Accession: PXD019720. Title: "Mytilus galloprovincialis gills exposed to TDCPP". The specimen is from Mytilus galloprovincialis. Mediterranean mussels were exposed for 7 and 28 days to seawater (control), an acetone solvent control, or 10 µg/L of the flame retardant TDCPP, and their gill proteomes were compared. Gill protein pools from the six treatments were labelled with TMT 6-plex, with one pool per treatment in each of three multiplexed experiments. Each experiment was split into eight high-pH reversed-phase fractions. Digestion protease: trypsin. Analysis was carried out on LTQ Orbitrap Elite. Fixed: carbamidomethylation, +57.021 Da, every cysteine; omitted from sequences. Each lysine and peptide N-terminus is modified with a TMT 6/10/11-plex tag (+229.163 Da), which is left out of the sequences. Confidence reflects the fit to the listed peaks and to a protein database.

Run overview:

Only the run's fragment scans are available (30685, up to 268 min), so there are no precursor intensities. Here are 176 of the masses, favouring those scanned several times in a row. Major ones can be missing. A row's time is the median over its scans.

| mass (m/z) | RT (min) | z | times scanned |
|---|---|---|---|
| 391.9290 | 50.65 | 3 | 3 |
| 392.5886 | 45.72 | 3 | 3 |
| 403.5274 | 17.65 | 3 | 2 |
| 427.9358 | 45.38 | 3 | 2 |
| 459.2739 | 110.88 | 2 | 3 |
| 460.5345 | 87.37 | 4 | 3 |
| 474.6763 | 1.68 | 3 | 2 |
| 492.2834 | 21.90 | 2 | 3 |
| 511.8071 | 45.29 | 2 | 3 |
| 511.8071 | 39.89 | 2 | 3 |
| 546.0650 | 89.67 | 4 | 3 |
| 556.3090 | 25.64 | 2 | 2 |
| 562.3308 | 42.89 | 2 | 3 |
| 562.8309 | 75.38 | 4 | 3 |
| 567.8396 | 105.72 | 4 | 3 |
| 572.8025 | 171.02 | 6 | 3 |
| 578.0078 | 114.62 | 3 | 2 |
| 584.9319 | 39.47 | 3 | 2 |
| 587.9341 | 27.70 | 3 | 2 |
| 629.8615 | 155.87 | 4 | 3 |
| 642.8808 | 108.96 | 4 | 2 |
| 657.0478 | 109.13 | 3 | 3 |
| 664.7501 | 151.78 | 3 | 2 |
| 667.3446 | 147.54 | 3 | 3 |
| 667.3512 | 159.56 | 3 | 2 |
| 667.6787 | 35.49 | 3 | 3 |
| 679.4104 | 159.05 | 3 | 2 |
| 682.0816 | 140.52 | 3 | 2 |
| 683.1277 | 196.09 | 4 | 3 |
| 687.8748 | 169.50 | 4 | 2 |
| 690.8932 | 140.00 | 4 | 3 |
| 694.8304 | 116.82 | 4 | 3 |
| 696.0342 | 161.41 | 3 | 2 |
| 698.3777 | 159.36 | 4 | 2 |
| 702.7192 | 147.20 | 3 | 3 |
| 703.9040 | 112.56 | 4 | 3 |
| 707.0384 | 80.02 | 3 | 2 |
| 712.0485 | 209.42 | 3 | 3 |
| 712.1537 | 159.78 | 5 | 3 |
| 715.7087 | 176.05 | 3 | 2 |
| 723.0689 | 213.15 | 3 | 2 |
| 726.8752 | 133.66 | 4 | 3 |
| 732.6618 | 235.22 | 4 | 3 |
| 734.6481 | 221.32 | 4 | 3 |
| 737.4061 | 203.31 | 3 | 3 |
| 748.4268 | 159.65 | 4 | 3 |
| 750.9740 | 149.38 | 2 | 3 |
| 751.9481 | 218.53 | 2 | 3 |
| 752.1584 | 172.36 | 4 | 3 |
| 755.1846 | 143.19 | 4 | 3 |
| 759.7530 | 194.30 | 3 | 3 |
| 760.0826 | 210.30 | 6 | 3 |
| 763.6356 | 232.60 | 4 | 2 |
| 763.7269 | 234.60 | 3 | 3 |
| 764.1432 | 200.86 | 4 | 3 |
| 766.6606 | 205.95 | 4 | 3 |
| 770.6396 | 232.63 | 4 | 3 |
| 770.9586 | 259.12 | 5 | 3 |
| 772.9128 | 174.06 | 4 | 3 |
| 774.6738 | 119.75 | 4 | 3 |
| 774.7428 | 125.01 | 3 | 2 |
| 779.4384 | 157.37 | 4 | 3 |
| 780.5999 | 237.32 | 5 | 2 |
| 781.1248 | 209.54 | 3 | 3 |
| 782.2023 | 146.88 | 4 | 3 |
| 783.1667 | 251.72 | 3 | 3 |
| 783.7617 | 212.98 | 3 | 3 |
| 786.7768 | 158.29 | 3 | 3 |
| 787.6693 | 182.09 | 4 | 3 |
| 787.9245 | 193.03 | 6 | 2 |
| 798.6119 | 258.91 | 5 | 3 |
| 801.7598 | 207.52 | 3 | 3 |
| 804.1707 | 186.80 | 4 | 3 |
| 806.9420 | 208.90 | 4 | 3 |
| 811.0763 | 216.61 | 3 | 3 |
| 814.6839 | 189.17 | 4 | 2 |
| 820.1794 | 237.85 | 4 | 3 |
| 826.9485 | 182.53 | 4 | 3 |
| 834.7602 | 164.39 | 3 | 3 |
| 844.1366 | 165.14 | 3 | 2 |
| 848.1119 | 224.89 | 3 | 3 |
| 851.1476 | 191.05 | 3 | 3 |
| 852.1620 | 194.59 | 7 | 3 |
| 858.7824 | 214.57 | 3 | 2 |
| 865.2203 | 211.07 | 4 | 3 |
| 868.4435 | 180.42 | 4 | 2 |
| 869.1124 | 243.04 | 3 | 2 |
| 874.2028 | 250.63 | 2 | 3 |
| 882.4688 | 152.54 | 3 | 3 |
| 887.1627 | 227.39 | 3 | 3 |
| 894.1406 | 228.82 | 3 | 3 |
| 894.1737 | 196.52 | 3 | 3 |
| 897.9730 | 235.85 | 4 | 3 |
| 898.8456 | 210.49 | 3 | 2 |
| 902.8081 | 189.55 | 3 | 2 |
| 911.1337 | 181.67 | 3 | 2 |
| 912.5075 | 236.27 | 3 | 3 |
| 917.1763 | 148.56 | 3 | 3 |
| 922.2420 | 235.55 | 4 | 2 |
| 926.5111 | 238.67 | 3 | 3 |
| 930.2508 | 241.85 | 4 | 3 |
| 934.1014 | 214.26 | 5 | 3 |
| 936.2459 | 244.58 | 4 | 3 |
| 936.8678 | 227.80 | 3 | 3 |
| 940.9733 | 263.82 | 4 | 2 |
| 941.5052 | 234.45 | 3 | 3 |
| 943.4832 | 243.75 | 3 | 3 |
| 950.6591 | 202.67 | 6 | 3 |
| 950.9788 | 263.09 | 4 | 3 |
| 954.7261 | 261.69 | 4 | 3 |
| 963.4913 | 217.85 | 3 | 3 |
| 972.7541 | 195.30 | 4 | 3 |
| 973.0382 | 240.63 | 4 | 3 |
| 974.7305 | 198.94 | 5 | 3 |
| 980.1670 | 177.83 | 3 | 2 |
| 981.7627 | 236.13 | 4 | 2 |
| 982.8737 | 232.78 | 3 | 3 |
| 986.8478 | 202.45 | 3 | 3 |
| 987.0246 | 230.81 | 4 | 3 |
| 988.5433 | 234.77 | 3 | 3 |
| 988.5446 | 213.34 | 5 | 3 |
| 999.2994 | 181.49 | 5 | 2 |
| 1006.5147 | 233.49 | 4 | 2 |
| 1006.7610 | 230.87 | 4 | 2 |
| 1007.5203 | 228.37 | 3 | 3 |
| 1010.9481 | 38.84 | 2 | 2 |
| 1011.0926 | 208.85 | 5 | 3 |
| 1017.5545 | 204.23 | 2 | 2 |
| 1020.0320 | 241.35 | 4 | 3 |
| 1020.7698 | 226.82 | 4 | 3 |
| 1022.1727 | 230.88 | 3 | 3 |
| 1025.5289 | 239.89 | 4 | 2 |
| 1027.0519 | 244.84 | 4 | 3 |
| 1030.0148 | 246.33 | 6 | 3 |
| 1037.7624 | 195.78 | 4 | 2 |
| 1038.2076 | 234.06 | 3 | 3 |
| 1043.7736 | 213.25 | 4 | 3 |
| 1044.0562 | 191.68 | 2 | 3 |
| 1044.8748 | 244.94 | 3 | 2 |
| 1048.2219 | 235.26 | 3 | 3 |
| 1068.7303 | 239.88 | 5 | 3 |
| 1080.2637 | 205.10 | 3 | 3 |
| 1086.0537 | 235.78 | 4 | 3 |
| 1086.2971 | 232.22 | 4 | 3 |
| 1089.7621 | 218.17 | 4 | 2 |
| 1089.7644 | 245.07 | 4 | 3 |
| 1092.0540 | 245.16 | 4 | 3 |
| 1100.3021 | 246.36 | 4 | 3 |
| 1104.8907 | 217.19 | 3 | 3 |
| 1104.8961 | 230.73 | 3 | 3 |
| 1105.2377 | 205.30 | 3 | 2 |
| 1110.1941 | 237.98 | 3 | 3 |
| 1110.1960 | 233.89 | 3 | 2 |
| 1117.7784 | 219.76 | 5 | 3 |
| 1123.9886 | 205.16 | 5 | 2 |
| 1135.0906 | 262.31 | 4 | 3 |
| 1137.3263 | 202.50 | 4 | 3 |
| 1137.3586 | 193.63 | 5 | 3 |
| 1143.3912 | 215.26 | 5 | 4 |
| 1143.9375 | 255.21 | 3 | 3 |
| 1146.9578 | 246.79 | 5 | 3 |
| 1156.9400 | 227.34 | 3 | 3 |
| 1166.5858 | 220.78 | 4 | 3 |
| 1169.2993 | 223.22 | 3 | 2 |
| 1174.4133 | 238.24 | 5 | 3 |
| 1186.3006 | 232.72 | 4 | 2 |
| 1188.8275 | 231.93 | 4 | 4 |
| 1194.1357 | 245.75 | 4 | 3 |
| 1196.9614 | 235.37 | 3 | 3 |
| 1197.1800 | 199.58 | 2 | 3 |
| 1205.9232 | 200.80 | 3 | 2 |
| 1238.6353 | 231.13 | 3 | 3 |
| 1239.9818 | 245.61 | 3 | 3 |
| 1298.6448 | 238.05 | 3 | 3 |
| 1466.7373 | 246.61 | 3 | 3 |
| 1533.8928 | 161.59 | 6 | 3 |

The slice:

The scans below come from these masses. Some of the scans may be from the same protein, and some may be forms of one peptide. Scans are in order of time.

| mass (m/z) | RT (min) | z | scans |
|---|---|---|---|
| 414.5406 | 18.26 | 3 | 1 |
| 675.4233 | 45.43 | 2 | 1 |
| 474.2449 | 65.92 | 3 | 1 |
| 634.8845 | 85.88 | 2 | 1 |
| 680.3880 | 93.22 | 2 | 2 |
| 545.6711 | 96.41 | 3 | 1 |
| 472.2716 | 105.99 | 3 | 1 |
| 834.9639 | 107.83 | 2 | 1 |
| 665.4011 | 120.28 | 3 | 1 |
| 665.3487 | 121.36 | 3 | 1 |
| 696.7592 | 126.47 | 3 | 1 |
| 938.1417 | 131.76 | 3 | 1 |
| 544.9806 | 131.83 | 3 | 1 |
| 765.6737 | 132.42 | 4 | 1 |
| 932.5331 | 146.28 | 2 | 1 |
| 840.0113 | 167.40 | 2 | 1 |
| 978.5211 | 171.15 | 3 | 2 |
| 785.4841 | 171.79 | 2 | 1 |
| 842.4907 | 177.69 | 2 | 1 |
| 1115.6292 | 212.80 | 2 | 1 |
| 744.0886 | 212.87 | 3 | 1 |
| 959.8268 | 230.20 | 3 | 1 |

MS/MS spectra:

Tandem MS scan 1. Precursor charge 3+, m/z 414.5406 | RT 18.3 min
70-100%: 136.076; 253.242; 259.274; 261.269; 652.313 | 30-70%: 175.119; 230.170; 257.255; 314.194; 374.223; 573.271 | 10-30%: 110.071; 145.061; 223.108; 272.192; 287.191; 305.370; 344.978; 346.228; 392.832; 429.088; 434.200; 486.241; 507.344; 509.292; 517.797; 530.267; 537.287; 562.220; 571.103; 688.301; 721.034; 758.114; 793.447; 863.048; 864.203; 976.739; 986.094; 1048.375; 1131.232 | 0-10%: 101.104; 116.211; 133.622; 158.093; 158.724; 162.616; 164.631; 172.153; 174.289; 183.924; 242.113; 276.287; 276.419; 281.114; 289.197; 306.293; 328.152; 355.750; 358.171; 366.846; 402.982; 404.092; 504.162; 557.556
Candidates:
1. GSYDSGDRR: 0.95
From: Heterogeneous nuclear ribonucleoprotein L (MGAL_10B087621, A0A8B6DVD9)
Fragment annotation:
ion	m/z
y1	175.119
b1	287.191
b2	374.223
b3	537.287
b4	652.313
y1-NH3	158.093
y2-NH3	314.194
y4-NH3	486.241
y5-NH3	573.271
y6-NH3	688.301
a2	346.228
a3	509.292
imm. Y	136.076
cleaved tag	230.170

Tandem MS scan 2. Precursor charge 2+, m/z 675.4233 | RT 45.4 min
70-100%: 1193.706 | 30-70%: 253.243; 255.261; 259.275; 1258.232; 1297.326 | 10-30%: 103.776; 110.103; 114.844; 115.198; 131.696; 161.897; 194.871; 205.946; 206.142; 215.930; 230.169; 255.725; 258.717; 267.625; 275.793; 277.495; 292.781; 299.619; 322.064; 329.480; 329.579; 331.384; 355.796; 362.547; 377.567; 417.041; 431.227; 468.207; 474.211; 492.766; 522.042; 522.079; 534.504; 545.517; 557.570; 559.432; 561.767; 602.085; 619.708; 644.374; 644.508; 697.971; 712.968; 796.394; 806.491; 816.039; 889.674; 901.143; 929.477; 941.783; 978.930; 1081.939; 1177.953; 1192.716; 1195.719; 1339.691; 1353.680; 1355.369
Candidates: unknown

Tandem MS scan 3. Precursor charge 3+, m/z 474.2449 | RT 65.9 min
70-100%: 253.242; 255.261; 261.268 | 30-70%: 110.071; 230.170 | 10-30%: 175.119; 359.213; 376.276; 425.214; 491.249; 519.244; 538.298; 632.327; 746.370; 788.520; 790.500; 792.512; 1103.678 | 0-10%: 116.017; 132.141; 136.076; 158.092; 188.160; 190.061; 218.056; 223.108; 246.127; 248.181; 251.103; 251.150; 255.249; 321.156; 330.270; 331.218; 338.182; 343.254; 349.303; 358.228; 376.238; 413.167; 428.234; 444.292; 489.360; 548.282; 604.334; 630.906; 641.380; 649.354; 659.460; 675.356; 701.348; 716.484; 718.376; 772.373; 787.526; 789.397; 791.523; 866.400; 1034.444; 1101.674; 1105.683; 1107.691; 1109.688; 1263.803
Candidates:
1. ECLNHLSYR: 0.99
From: Metaxin (MGAL_10B080881, A0A8B6C5T7)
Fragment annotation:
ion	m/z
y1	175.119
y2	338.182
y3	425.214
y4	538.298
y5	675.356
y6	789.397
b1	359.213
b2	519.244
b3	632.327
b4	746.370
y1-NH3	158.092
y2-NH3	321.156
y6-NH3	772.373
b5-NH3	866.400
a1	331.218
a2	491.249
a3	604.334
a4	718.376
imm. H	110.071
imm. Y	136.076
cleaved tag	230.170

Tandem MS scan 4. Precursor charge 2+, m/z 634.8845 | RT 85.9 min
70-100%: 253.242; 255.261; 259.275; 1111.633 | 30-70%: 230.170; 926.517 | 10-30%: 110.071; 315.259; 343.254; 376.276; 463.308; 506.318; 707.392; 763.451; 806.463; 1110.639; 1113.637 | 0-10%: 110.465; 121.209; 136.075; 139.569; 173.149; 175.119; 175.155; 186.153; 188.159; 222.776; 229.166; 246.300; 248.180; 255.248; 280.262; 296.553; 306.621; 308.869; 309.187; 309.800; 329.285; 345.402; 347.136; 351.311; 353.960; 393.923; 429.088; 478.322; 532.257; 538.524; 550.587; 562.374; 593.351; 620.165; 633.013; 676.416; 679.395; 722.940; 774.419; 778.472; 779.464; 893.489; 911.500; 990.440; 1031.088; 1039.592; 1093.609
Candidates:
1. LYSNVSK: 0.99
From: Biogenesis of lysosome-related organelles complex 1 subunit 7 (MGAL_10B049821, A0A8B6GU05)
Fragment annotation:
ion	m/z
y1	376.276
y2	463.308
y3	562.374
y4	676.416
y5	763.451
y6	926.517
b1	343.254
b2	506.318
b3	593.351
b4	707.392
b5	806.463
b6	893.489
a1	315.259
a2	478.322
a4	679.395
a5	778.472
imm. Y	136.075
cleaved tag	230.170

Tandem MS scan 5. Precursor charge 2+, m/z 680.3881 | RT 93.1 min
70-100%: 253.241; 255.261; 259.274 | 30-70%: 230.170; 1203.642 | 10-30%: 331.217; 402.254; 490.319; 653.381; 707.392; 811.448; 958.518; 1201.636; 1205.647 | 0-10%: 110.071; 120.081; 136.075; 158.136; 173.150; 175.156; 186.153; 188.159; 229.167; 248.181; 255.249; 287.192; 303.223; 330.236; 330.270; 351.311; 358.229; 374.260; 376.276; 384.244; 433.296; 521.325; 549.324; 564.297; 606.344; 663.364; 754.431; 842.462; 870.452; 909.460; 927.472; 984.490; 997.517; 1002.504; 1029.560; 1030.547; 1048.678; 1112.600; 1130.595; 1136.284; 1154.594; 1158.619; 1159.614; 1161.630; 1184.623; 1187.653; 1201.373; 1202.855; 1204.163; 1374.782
Candidates:
1. TAFGTYGGK: 0.99
From: Acetyl-CoA acyltransferase 2 (MGAL_10B023465, A0A8B6C5G7)
Fragment annotation:
ion	m/z
y1	376.276
y2	433.296
y3	490.319
y4	653.381
y5	754.431
y6	811.448
y7	958.518
y8	1029.560
b1	331.217
b2	402.254
b3	549.324
b4	606.344
b5	707.392
b6	870.452
b7	927.472
b8	984.490
b2-H2O	384.244
b7-H2O	909.460
a1	303.223
a2	374.260
a3	521.325
a6	842.462
imm. F	120.081
imm. Y	136.075
cleaved tag	230.170

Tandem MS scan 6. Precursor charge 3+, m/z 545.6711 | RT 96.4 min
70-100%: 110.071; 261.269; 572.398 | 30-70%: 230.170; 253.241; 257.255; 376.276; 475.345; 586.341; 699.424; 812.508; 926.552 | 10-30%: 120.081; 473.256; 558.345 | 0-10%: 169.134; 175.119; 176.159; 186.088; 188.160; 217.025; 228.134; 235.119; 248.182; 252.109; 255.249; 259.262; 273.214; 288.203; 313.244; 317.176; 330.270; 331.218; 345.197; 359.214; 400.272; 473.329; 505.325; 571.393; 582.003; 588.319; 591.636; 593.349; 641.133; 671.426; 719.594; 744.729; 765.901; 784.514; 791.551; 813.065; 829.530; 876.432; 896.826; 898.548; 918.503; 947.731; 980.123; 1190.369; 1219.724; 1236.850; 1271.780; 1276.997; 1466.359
Candidates:
1. ENILLNHPVK: 0.99
From: Spermine oxidase (MGAL_10B088894, A0A8B6DET1)
Fragment annotation:
ion	m/z
y1	376.276
y2	475.345
y3	572.398
b1	359.214
b2	473.256
b3	586.341
b4	699.424
b5	812.508
b6	926.552
a1	331.218
a3	558.345
a4	671.426
a5	784.514
internal NI	228.134
internal HP	235.119
internal NH	252.109
imm. H	110.071
cleaved tag	230.170

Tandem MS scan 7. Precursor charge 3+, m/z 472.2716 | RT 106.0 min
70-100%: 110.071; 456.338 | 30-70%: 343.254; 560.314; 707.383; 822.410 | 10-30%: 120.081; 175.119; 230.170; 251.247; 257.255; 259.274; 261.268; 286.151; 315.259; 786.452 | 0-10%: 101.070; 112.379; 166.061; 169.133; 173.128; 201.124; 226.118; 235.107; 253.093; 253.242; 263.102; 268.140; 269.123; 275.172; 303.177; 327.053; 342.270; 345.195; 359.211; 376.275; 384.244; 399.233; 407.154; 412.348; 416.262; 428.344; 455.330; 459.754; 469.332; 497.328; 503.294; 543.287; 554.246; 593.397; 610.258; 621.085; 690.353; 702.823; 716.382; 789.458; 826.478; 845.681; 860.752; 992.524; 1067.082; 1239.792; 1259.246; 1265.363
Candidates:
1. ILHDFGSIQR: 0.99
From: Fibrillin 1 (MGAL_10B012174, A0A8B6BVV5)
Fragment annotation:
ion	m/z
y1	175.119
y2	303.177
y3	416.262
y4	503.294
y5	560.314
y6	707.383
y7	822.410
b1	343.254
b2	456.338
b3	593.397
y2-NH3	286.151
y3-NH3	399.233
y5-NH3	543.287
y6-NH3	690.353
a1	315.259
a2	428.344
internal SI-CO	173.128
internal SI	201.124
internal DF-CO	235.107
internal HD	253.093
internal DF	263.102
internal DFGS	407.154
imm. Q	101.070
imm. H	110.071
imm. F	120.081
cleaved tag	230.170

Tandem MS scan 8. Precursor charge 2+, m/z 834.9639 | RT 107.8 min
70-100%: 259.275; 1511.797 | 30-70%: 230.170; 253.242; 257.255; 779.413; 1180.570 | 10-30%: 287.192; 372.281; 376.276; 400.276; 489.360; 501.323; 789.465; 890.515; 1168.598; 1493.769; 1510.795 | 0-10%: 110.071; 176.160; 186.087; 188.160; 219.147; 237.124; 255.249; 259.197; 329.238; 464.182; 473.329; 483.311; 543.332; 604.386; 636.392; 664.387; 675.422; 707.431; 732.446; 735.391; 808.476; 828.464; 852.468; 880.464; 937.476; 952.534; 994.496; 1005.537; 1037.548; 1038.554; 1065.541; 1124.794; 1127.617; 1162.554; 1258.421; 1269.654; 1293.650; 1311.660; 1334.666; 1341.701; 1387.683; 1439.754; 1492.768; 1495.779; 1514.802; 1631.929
Candidates:
1. GITYDTGGADIK: 0.99
From: Leucyl aminopeptidase (MGAL_10B063438, A0A8B6EFR5)
Fragment annotation:
ion	m/z
y1	376.276
y2	489.360
y3	604.386
y4	675.422
y5	732.446
y6	789.465
y7	890.515
y8	1005.537
y9	1168.598
y10	1269.654
b1	287.192
b2	400.276
b3	501.323
b4	664.387
b5	779.413
b6	880.464
b7	937.476
b8	994.496
b9	1065.541
b10	1180.570
b11	1293.650
b3-H2O	483.311
b10-H2O	1162.554
a1	259.197
a2	372.281
a3	473.329
a4	636.392
a6	852.468
a9	1037.548
internal GGA	186.087
cleaved tag	230.170

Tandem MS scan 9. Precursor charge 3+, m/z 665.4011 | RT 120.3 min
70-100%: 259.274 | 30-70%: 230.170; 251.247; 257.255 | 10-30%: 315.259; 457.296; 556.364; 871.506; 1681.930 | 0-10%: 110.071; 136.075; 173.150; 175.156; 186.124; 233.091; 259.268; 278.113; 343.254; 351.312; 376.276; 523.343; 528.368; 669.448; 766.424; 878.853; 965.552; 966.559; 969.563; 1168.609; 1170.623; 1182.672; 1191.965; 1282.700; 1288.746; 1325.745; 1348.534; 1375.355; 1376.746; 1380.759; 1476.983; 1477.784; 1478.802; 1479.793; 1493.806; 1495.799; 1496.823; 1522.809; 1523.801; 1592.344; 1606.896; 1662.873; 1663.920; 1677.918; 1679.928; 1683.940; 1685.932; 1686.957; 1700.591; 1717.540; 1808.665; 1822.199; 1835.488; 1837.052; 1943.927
Candidates:
1. INVISDKNEFK: 0.99
From: Leucyl aminopeptidase (MGAL_10B063438, A0A8B6EFR5)
Fragment annotation:
ion	m/z
y1	376.276
y2	523.343
y4	766.424
y7	1325.745
b1	343.254
b2	457.296
b3	556.364
b4	669.448
b6	871.506
a1	315.259
a3	528.368
cleaved tag	230.170

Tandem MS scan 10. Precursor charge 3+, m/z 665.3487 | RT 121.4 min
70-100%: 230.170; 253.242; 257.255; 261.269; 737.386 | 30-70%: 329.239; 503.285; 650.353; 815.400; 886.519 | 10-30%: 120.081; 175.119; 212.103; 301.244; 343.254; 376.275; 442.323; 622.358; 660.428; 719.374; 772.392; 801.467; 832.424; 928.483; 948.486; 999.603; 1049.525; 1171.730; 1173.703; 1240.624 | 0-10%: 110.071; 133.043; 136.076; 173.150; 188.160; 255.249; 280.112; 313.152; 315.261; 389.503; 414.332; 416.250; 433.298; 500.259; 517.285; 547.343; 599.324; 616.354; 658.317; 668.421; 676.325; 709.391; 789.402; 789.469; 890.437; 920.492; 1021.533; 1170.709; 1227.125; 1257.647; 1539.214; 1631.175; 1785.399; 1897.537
Candidates:
1. LCFSPNTISEVGERR: 0.99
From: Heterogeneous nuclear ribonucleoprotein L (MGAL_10B087621, A0A8B6DVD9)
Fragment annotation:
ion	m/z
y1	175.119
y4	517.285
y5	616.354
y7	832.424
y11	1257.647
b1	343.254
b2	503.285
b3	650.353
b4	737.386
b6	948.486
b7	1049.525
y4-NH3	500.259
y5-NH3	599.324
y7-NH3	815.400
y8-NH3	928.483
y11-NH3	1240.624
b4-H2O	719.374
a1	315.261
a3	622.358
a4	709.391
a6	920.492
a7	1021.533
internal PNT	313.152
imm. F	120.081
imm. C(cam)	133.043
cleaved tag	230.170
Likely co-fragmented peptide: VIPELNGK (2+), giving y1 376.275, y2 433.298, b2 442.323, y3 547.343, y4 660.428, b4 668.421, y5 789.469, y6 886.519, y7 999.603

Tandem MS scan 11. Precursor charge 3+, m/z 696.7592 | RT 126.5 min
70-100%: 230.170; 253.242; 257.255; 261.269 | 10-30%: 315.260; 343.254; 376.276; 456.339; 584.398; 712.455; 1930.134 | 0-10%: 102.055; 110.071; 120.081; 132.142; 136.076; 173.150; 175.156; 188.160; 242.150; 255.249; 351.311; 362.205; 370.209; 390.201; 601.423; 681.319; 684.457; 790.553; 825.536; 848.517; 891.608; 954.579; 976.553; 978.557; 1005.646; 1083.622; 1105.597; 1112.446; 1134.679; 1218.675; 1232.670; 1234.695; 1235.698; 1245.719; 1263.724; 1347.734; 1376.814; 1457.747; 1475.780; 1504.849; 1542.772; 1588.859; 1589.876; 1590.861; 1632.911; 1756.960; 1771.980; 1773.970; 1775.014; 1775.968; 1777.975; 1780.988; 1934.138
Candidates:
1. ILQQLEENTGKK: 0.99
From: Coactosin-like protein (MGAL_10B065648, A0A8B6FSW2)
Fragment annotation:
ion	m/z
y1	376.276
y3	790.553
y4	891.608
y5	1005.646
y6	1134.679
y7	1263.724
y8	1376.814
y10	1632.911
b1	343.254
b2	456.339
b3	584.398
b4	712.455
b5	825.536
b6	954.579
b7	1083.622
y7-H2O	1245.719
a1	315.260
a4	684.457
internal LQQ	370.209
imm. E	102.055
cleaved tag	230.170

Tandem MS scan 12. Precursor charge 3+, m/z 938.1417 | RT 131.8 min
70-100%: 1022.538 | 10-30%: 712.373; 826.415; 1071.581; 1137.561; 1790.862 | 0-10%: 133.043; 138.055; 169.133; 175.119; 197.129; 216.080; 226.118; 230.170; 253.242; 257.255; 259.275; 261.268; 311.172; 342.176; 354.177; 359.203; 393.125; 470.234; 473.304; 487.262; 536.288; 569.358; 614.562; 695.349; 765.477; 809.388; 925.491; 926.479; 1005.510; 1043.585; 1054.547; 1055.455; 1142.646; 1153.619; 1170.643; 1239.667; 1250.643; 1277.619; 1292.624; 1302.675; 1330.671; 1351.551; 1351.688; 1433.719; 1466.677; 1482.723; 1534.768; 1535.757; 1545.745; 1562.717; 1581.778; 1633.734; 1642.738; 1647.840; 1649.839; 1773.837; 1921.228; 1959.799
Candidates:
1. SRLPVCEVCMTIDPVNPQQPSR: 0.99
From: Fibrillin 1 (MGAL_10B012174, A0A8B6BVV5)
Fragment annotation:
ion	m/z
y1	175.119
y3	359.203
y4	487.262
y6	712.373
y7	826.415
y8	925.491
y9	1022.538
y10	1137.561
y11	1250.643
y12	1351.688
y13	1482.723
y14	1642.738
b2	473.304
b7	1071.581
b7(2+)	536.288
b8	1170.643
b9	1330.671
b13	1790.862
y3-NH3	342.176
y4-NH3	470.234
y6-NH3	695.349
y7-NH3	809.388
y9-NH3	1005.510
b3-NH3	569.358
b5-NH3	765.477
b7-NH3	1054.547
b8-NH3	1153.619
b11-NH3	1545.745
b13-NH3	1773.837
a7	1043.585
a8	1142.646
a9	1302.675
internal PV-CO	169.133
internal PV	197.129
internal PQ	226.118
internal PVN	311.172
internal PQQ	354.177
internal CMT	393.125
imm. C(cam)	133.043
cleaved tag	230.170

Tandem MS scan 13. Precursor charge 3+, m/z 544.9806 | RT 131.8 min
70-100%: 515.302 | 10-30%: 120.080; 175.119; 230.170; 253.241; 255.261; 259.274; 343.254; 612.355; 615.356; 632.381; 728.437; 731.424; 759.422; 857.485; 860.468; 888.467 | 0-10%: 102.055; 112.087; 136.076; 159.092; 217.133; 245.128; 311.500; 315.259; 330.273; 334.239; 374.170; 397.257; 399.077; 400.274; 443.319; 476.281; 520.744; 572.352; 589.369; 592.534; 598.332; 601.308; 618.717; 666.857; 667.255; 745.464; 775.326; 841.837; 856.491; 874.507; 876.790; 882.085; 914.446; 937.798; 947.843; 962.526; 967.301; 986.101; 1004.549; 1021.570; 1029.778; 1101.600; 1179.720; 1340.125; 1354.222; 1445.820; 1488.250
Candidates:
1. IGDPFEISTLRR: 0.99
From: Leucyl aminopeptidase (MGAL_10B063438, A0A8B6EFR5)
Fragment annotation:
ion	m/z
y1	175.119
y5	632.381
y6	745.464
y7	874.507
y8	1021.570
b1	343.254
b2	400.274
b3	515.302
b4	612.355
b5	759.422
b6	888.467
y5-NH3	615.356
y6-NH3	728.437
y7-H2O	856.491
y7-NH3	857.485
y8-NH3	1004.549
y9-NH3	1101.600
a1	315.259
a5	731.424
a6	860.468
internal PF-CO	217.133
internal PF	245.128
internal PFE	374.170
imm. E	102.055
imm. R-NH3	112.087
imm. F	120.080
cleaved tag	230.170

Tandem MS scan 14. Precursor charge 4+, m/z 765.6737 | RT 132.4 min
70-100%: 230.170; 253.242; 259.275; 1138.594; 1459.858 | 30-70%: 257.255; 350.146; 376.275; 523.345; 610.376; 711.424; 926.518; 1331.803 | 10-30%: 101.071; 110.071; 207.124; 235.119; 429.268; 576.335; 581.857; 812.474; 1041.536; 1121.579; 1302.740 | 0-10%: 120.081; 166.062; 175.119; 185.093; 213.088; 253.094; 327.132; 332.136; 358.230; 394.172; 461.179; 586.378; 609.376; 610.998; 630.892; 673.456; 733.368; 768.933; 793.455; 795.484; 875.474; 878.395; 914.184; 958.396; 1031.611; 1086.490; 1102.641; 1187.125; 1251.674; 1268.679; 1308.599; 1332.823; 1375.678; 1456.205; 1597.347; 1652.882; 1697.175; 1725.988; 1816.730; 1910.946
Candidates:
1. QAFLKDVAQPHDLPDNTTSFK: 0.99
From: Heterogeneous nuclear ribonucleoprotein L (MGAL_10B087621, A0A8B6DVD9)
Fragment annotation:
ion	m/z
y1	376.275
y2	523.345
y3	610.376
y4	711.424
y5	812.474
y6	926.518
y7	1041.536
y8	1138.594
y9	1251.674
b1	358.230
b2	429.268
b3	576.335
b7(2+)	630.892
b8	1331.803
b9	1459.858
y8-NH3	1121.579
internal PD-CO	185.093
internal PH-CO	207.124
internal PD	213.088
internal PH	235.119
internal HD	253.094
internal PDN	327.132
internal PHD	350.146
internal LKD	586.378
imm. Q	101.071
imm. H	110.071
imm. F	120.081
cleaved tag	230.170

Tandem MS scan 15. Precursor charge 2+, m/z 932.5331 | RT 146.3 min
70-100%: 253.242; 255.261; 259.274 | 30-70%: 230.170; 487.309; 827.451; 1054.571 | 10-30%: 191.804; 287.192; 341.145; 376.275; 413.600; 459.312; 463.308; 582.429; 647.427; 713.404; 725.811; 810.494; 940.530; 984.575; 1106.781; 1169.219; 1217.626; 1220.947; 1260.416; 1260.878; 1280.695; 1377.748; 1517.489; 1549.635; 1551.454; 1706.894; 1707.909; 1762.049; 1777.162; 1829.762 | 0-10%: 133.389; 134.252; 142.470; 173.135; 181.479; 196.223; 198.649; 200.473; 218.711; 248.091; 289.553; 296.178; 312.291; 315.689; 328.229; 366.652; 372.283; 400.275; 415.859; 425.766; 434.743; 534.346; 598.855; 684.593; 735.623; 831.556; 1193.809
Candidates:
1. GLSPENLNYLASK: 0.99
From: Signal transducer and activator of transcription 5B (MGAL_10B092482, A0A8B6EWX1)
Fragment annotation:
ion	m/z
y1	376.275
y2	463.308
y3	534.346
y4	647.427
y5	810.494
y9	1280.695
y10	1377.748
b1	287.192
b2	400.275
b3	487.309
b5	713.404
b6	827.451
b7	940.530
b8	1054.571
b9	1217.626
a2	372.283
a3	459.312
internal PEN	341.145
cleaved tag	230.170

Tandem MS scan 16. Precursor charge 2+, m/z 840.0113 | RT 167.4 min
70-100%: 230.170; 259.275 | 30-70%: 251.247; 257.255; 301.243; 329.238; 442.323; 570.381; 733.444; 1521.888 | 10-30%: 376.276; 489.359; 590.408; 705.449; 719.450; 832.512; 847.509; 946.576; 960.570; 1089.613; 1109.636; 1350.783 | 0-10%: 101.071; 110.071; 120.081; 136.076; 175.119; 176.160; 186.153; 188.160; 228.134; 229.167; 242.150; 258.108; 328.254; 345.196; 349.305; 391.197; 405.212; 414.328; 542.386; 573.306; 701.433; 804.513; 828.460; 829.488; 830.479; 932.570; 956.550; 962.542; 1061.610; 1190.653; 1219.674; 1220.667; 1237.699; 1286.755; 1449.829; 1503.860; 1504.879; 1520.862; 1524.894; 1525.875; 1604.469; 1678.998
Candidates:
1. VLQYVQETLK: 0.99
From: Leucyl aminopeptidase (MGAL_10B063438, A0A8B6EFR5)
Fragment annotation:
ion	m/z
y1	376.276
y2	489.359
y3	590.408
y4	719.450
y5	847.509
y6	946.576
y7	1109.636
y8	1237.699
y9	1350.783
b1	329.238
b2	442.323
b3	570.381
b4	733.444
b5	832.512
b6	960.570
b7	1089.613
b8	1190.653
y4-H2O	701.433
y5-NH3	830.479
y8-NH3	1220.667
a1	301.243
a2	414.328
a3	542.386
a4	705.449
a5	804.513
a6	932.570
internal VQ	228.134
internal LQ	242.150
internal QE	258.108
internal QYV	391.197
internal LQY	405.212
imm. Q	101.071
imm. Y	136.076
cleaved tag	230.170

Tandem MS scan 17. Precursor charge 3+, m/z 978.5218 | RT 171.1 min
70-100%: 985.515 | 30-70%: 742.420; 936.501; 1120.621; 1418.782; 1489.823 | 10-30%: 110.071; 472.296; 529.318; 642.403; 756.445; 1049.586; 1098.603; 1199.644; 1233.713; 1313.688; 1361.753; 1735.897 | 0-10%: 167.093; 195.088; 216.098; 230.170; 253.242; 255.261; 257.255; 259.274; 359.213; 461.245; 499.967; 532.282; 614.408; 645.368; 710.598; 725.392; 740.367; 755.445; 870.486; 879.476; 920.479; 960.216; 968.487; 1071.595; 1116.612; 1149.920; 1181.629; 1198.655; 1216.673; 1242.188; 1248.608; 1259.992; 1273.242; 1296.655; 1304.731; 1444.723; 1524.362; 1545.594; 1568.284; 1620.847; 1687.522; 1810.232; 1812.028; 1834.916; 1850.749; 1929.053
Candidates:
1. ELGLNNDITNMAGGAIALGHPLAASGAR: 0.99
From: Acetyl-CoA acyltransferase 2 (MGAL_10B023465, A0A8B6C5G7)
Fragment annotation:
ion	m/z
y5	461.245
y6	532.282
y7	645.368
y8	742.420
y9	879.476
y10	936.501
y11	1049.586
y12	1120.621
y13	1233.713
y14	1304.731
y15	1361.753
y16	1418.782
y17	1489.823
y18	1620.847
b1	359.213
b2	472.296
b3	529.318
b4	642.403
b5	756.445
b6	870.486
b7	985.515
b8	1098.603
b9	1199.644
b10	1313.688
b11	1444.723
y8-NH3	725.392
y13-NH3	1216.673
b7-NH3	968.487
b9-H2O	1181.629
b10-NH3	1296.655
a4	614.408
internal GH-CO	167.093
internal GH	195.088
internal TN	216.098
imm. H	110.071
cleaved tag	230.170

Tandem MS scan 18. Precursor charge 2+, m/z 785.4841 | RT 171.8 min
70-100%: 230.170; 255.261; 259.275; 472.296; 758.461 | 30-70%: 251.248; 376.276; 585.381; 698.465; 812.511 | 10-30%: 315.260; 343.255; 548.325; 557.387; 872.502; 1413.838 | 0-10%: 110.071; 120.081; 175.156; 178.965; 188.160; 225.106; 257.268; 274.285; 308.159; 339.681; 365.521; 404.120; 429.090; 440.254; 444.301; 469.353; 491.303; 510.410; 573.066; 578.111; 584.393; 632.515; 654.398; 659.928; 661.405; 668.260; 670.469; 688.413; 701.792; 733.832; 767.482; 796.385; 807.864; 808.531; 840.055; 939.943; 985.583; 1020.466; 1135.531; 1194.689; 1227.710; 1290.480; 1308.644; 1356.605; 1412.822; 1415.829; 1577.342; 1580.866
Candidates:
1. IELLNPLGDK: 0.99
From: Methylmalonyl-CoA epimerase, mitochondrial (MGAL_10B055884, A0A8B6GJD7)
Fragment annotation:
ion	m/z
y1	376.276
y2	491.303
y3	548.325
y4	661.405
y5	758.461
y6	872.502
y7	985.583
y9	1227.710
b1	343.255
b2	472.296
b3	585.381
b4	698.465
b5	812.511
b9	1194.689
a1	315.260
a2	444.301
a3	557.387
a4	670.469
cleaved tag	230.170

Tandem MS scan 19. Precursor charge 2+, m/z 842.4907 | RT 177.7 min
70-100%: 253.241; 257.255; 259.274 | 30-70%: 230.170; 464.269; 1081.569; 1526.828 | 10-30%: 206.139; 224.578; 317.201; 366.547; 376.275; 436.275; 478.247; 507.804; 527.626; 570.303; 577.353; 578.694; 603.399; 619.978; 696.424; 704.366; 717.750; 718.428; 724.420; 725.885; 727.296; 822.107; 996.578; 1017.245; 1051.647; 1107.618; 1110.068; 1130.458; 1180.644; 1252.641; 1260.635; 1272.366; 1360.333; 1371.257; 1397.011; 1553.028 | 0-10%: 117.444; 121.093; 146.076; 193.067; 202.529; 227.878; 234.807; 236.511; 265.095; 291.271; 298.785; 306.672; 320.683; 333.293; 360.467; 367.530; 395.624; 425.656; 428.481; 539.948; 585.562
Candidates:
1. SFLFLEDVQK: 0.99
From: Signal transducer and activator of transcription 5B (MGAL_10B092482, A0A8B6EWX1)
Fragment annotation:
ion	m/z
y1	376.275
y3	603.399
y4	718.428
y7	1107.618
b1	317.201
b2	464.269
b3	577.353
b4	724.420
b7	1081.569
b8	1180.644
a2	436.275
a4	696.424
cleaved tag	230.170

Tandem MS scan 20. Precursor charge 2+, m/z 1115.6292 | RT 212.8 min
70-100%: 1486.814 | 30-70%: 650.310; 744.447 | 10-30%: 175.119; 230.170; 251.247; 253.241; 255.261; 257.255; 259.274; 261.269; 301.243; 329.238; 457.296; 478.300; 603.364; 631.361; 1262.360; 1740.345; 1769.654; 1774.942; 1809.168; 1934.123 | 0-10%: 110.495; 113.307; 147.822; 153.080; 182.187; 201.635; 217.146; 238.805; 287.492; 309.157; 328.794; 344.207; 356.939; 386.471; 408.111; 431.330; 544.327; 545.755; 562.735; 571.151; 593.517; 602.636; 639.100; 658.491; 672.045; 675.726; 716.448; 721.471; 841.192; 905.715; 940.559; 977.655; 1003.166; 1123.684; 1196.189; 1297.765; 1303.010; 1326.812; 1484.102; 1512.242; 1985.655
Candidates:
1. VQSSLPVISVILDTSTADR: 0.90
From: Fibrillin 1 (MGAL_10B012174, A0A8B6BVV5)
Fragment annotation:
ion	m/z
y1	175.119
y6	650.310
y14	1486.814
b1	329.238
b2	457.296
b3	544.327
b4	631.361
b5	744.447
b7	940.559
a1	301.243
a4	603.364
a5	716.448
cleaved tag	230.170

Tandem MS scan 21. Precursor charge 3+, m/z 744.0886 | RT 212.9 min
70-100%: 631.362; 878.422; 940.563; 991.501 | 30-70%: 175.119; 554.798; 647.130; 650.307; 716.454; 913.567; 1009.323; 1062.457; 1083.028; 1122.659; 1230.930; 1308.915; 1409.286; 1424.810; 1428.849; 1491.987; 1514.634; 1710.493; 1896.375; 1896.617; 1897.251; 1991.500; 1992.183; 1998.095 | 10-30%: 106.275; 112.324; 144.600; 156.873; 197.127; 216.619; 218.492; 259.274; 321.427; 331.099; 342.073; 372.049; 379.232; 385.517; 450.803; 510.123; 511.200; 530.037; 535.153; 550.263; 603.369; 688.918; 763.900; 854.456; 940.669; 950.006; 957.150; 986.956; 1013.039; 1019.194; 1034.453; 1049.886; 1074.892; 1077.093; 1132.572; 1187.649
Same neutral mass as scan 20, in a different charge state and at about the same time. Recurring here: scan 20's b4, b7, y1 and y6.
Candidates:
1. VQSSLPVISVILDTSTADR: 0.90
From: Fibrillin 1 (MGAL_10B012174, A0A8B6BVV5)
Fragment annotation:
ion	m/z
y1	175.119
y6	650.307
y8	878.422
y9	991.501
b4	631.362
b7	940.563
b9-H2O	1122.659

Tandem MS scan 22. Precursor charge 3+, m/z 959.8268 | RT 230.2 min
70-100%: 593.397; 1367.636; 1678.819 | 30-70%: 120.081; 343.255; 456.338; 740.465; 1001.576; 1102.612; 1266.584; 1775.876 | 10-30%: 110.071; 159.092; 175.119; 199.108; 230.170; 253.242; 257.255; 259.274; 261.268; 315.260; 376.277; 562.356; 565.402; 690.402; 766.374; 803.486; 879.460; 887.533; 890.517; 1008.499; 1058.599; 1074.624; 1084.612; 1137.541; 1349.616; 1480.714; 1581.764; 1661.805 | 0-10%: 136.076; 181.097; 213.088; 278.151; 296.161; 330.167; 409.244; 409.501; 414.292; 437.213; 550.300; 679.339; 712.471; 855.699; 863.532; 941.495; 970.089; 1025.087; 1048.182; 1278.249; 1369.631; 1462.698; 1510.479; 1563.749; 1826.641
Candidates:
1. ILHFFNTPPTITEEEISELFDR: 0.90
From: Heterogeneous nuclear ribonucleoprotein L (MGAL_10B087621, A0A8B6DVD9)
Fragment annotation:
ion	m/z
y1	175.119
y3	437.213
y4	550.300
y5	679.339
y6	766.374
y7	879.460
y8	1008.499
y9	1137.541
y10	1266.584
y11	1367.636
y12	1480.714
y13	1581.764
y14	1678.819
y15	1775.876
b1	343.255
b2	456.338
b3	593.397
b4	740.465
b5	887.533
b6	1001.576
y11-H2O	1349.616
y12-H2O	1462.698
y13-H2O	1563.749
b7-H2O	1084.612
a1	315.260
a3	565.402
a4	712.471
internal TP-H2O	181.097
internal TP	199.108
internal TPP-H2O	278.151
internal TPP	296.161
internal EIS	330.167
internal PPTI	409.244
imm. H	110.071
imm. F	120.081
cleaved tag	230.170

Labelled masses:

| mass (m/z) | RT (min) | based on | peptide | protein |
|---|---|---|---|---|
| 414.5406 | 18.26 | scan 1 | GSYDSGDRR | Heterogeneous nuclear ribonucleoprotein L (A0A8B6DVD9) |
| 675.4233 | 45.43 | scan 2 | unknown | - |
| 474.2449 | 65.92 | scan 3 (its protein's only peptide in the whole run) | ECLNHLSYR | Metaxin (A0A8B6C5T7) (rests on one peptide) |
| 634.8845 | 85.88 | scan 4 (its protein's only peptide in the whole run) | LYSNVSK | Biogenesis of lysosome-related organelles complex 1 subunit 7 (A0A8B6GU05) (rests on one peptide) |
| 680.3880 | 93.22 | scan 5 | TAFGTYGGK | Acetyl-CoA acyltransferase 2 (A0A8B6C5G7) |
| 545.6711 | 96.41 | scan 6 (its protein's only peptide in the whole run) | ENILLNHPVK | Spermine oxidase (A0A8B6DET1) (rests on one peptide) |
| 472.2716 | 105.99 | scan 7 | ILHDFGSIQR | Fibrillin 1 (A0A8B6BVV5) |
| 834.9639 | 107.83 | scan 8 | GITYDTGGADIK | Leucyl aminopeptidase (A0A8B6EFR5) |
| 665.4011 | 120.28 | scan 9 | INVISDKNEFK | Leucyl aminopeptidase (A0A8B6EFR5) |
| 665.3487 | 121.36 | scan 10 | LCFSPNTISEVGERR | Heterogeneous nuclear ribonucleoprotein L (A0A8B6DVD9) |
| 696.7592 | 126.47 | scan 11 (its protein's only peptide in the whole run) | ILQQLEENTGKK | Coactosin-like protein (A0A8B6FSW2) (rests on one peptide) |
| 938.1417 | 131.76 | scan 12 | SRLPVCEVCMTIDPVNPQQPSR | Fibrillin 1 (A0A8B6BVV5) |
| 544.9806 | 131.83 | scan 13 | IGDPFEISTLRR | Leucyl aminopeptidase (A0A8B6EFR5) |
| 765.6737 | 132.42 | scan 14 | QAFLKDVAQPHDLPDNTTSFK | Heterogeneous nuclear ribonucleoprotein L (A0A8B6DVD9) |
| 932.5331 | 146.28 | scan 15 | GLSPENLNYLASK | Signal transducer and activator of transcription 5B (A0A8B6EWX1) |
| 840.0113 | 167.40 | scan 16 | VLQYVQETLK | Leucyl aminopeptidase (A0A8B6EFR5) |
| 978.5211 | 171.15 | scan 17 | ELGLNNDITNMAGGAIALGHPLAASGAR | Acetyl-CoA acyltransferase 2 (A0A8B6C5G7) |
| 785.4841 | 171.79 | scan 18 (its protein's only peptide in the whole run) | IELLNPLGDK | Methylmalonyl-CoA epimerase, mitochondrial (A0A8B6GJD7) (rests on one peptide) |
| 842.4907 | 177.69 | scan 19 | SFLFLEDVQK | Signal transducer and activator of transcription 5B (A0A8B6EWX1) |
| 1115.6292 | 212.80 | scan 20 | VQSSLPVISVILDTSTADR | Fibrillin 1 (A0A8B6BVV5) |
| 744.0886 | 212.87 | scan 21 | VQSSLPVISVILDTSTADR | Fibrillin 1 (A0A8B6BVV5) |
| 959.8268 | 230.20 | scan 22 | ILHFFNTPPTITEEEISELFDR | Heterogeneous nuclear ribonucleoprotein L (A0A8B6DVD9) |

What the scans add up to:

- Scans 1, 10, 14 and 22: 4 peptides of Heterogeneous nuclear ribonucleoprotein L (MGAL_10B087621, A0A8B6DVD9). These scans cover residues 359-367, 464-484, 517-538 and 595-609 of its 628 residues.
- Scans 5 and 17: 2 peptides of Acetyl-CoA acyltransferase 2 (MGAL_10B023465, A0A8B6C5G7). These scans cover residues 18-26 and 336-363 of its 424 residues.
- Scans 7, 12, 20 and 21: 3 peptides of Fibrillin 1 (MGAL_10B012174, A0A8B6BVV5). These scans cover residues 326-347, 506-524 and 683-692 of its 752 residues.
- Scans 8, 9, 13 and 16: 4 peptides of Leucyl aminopeptidase (MGAL_10B063438, A0A8B6EFR5). These scans cover residues 198-207, 213-223, 267-278 and 418-429 of its 518 residues.
- Scans 15 and 19: 2 peptides of Signal transducer and activator of transcription 5B (MGAL_10B092482, A0A8B6EWX1). These scans cover residues 341-350 and 633-645 of its 1598 residues.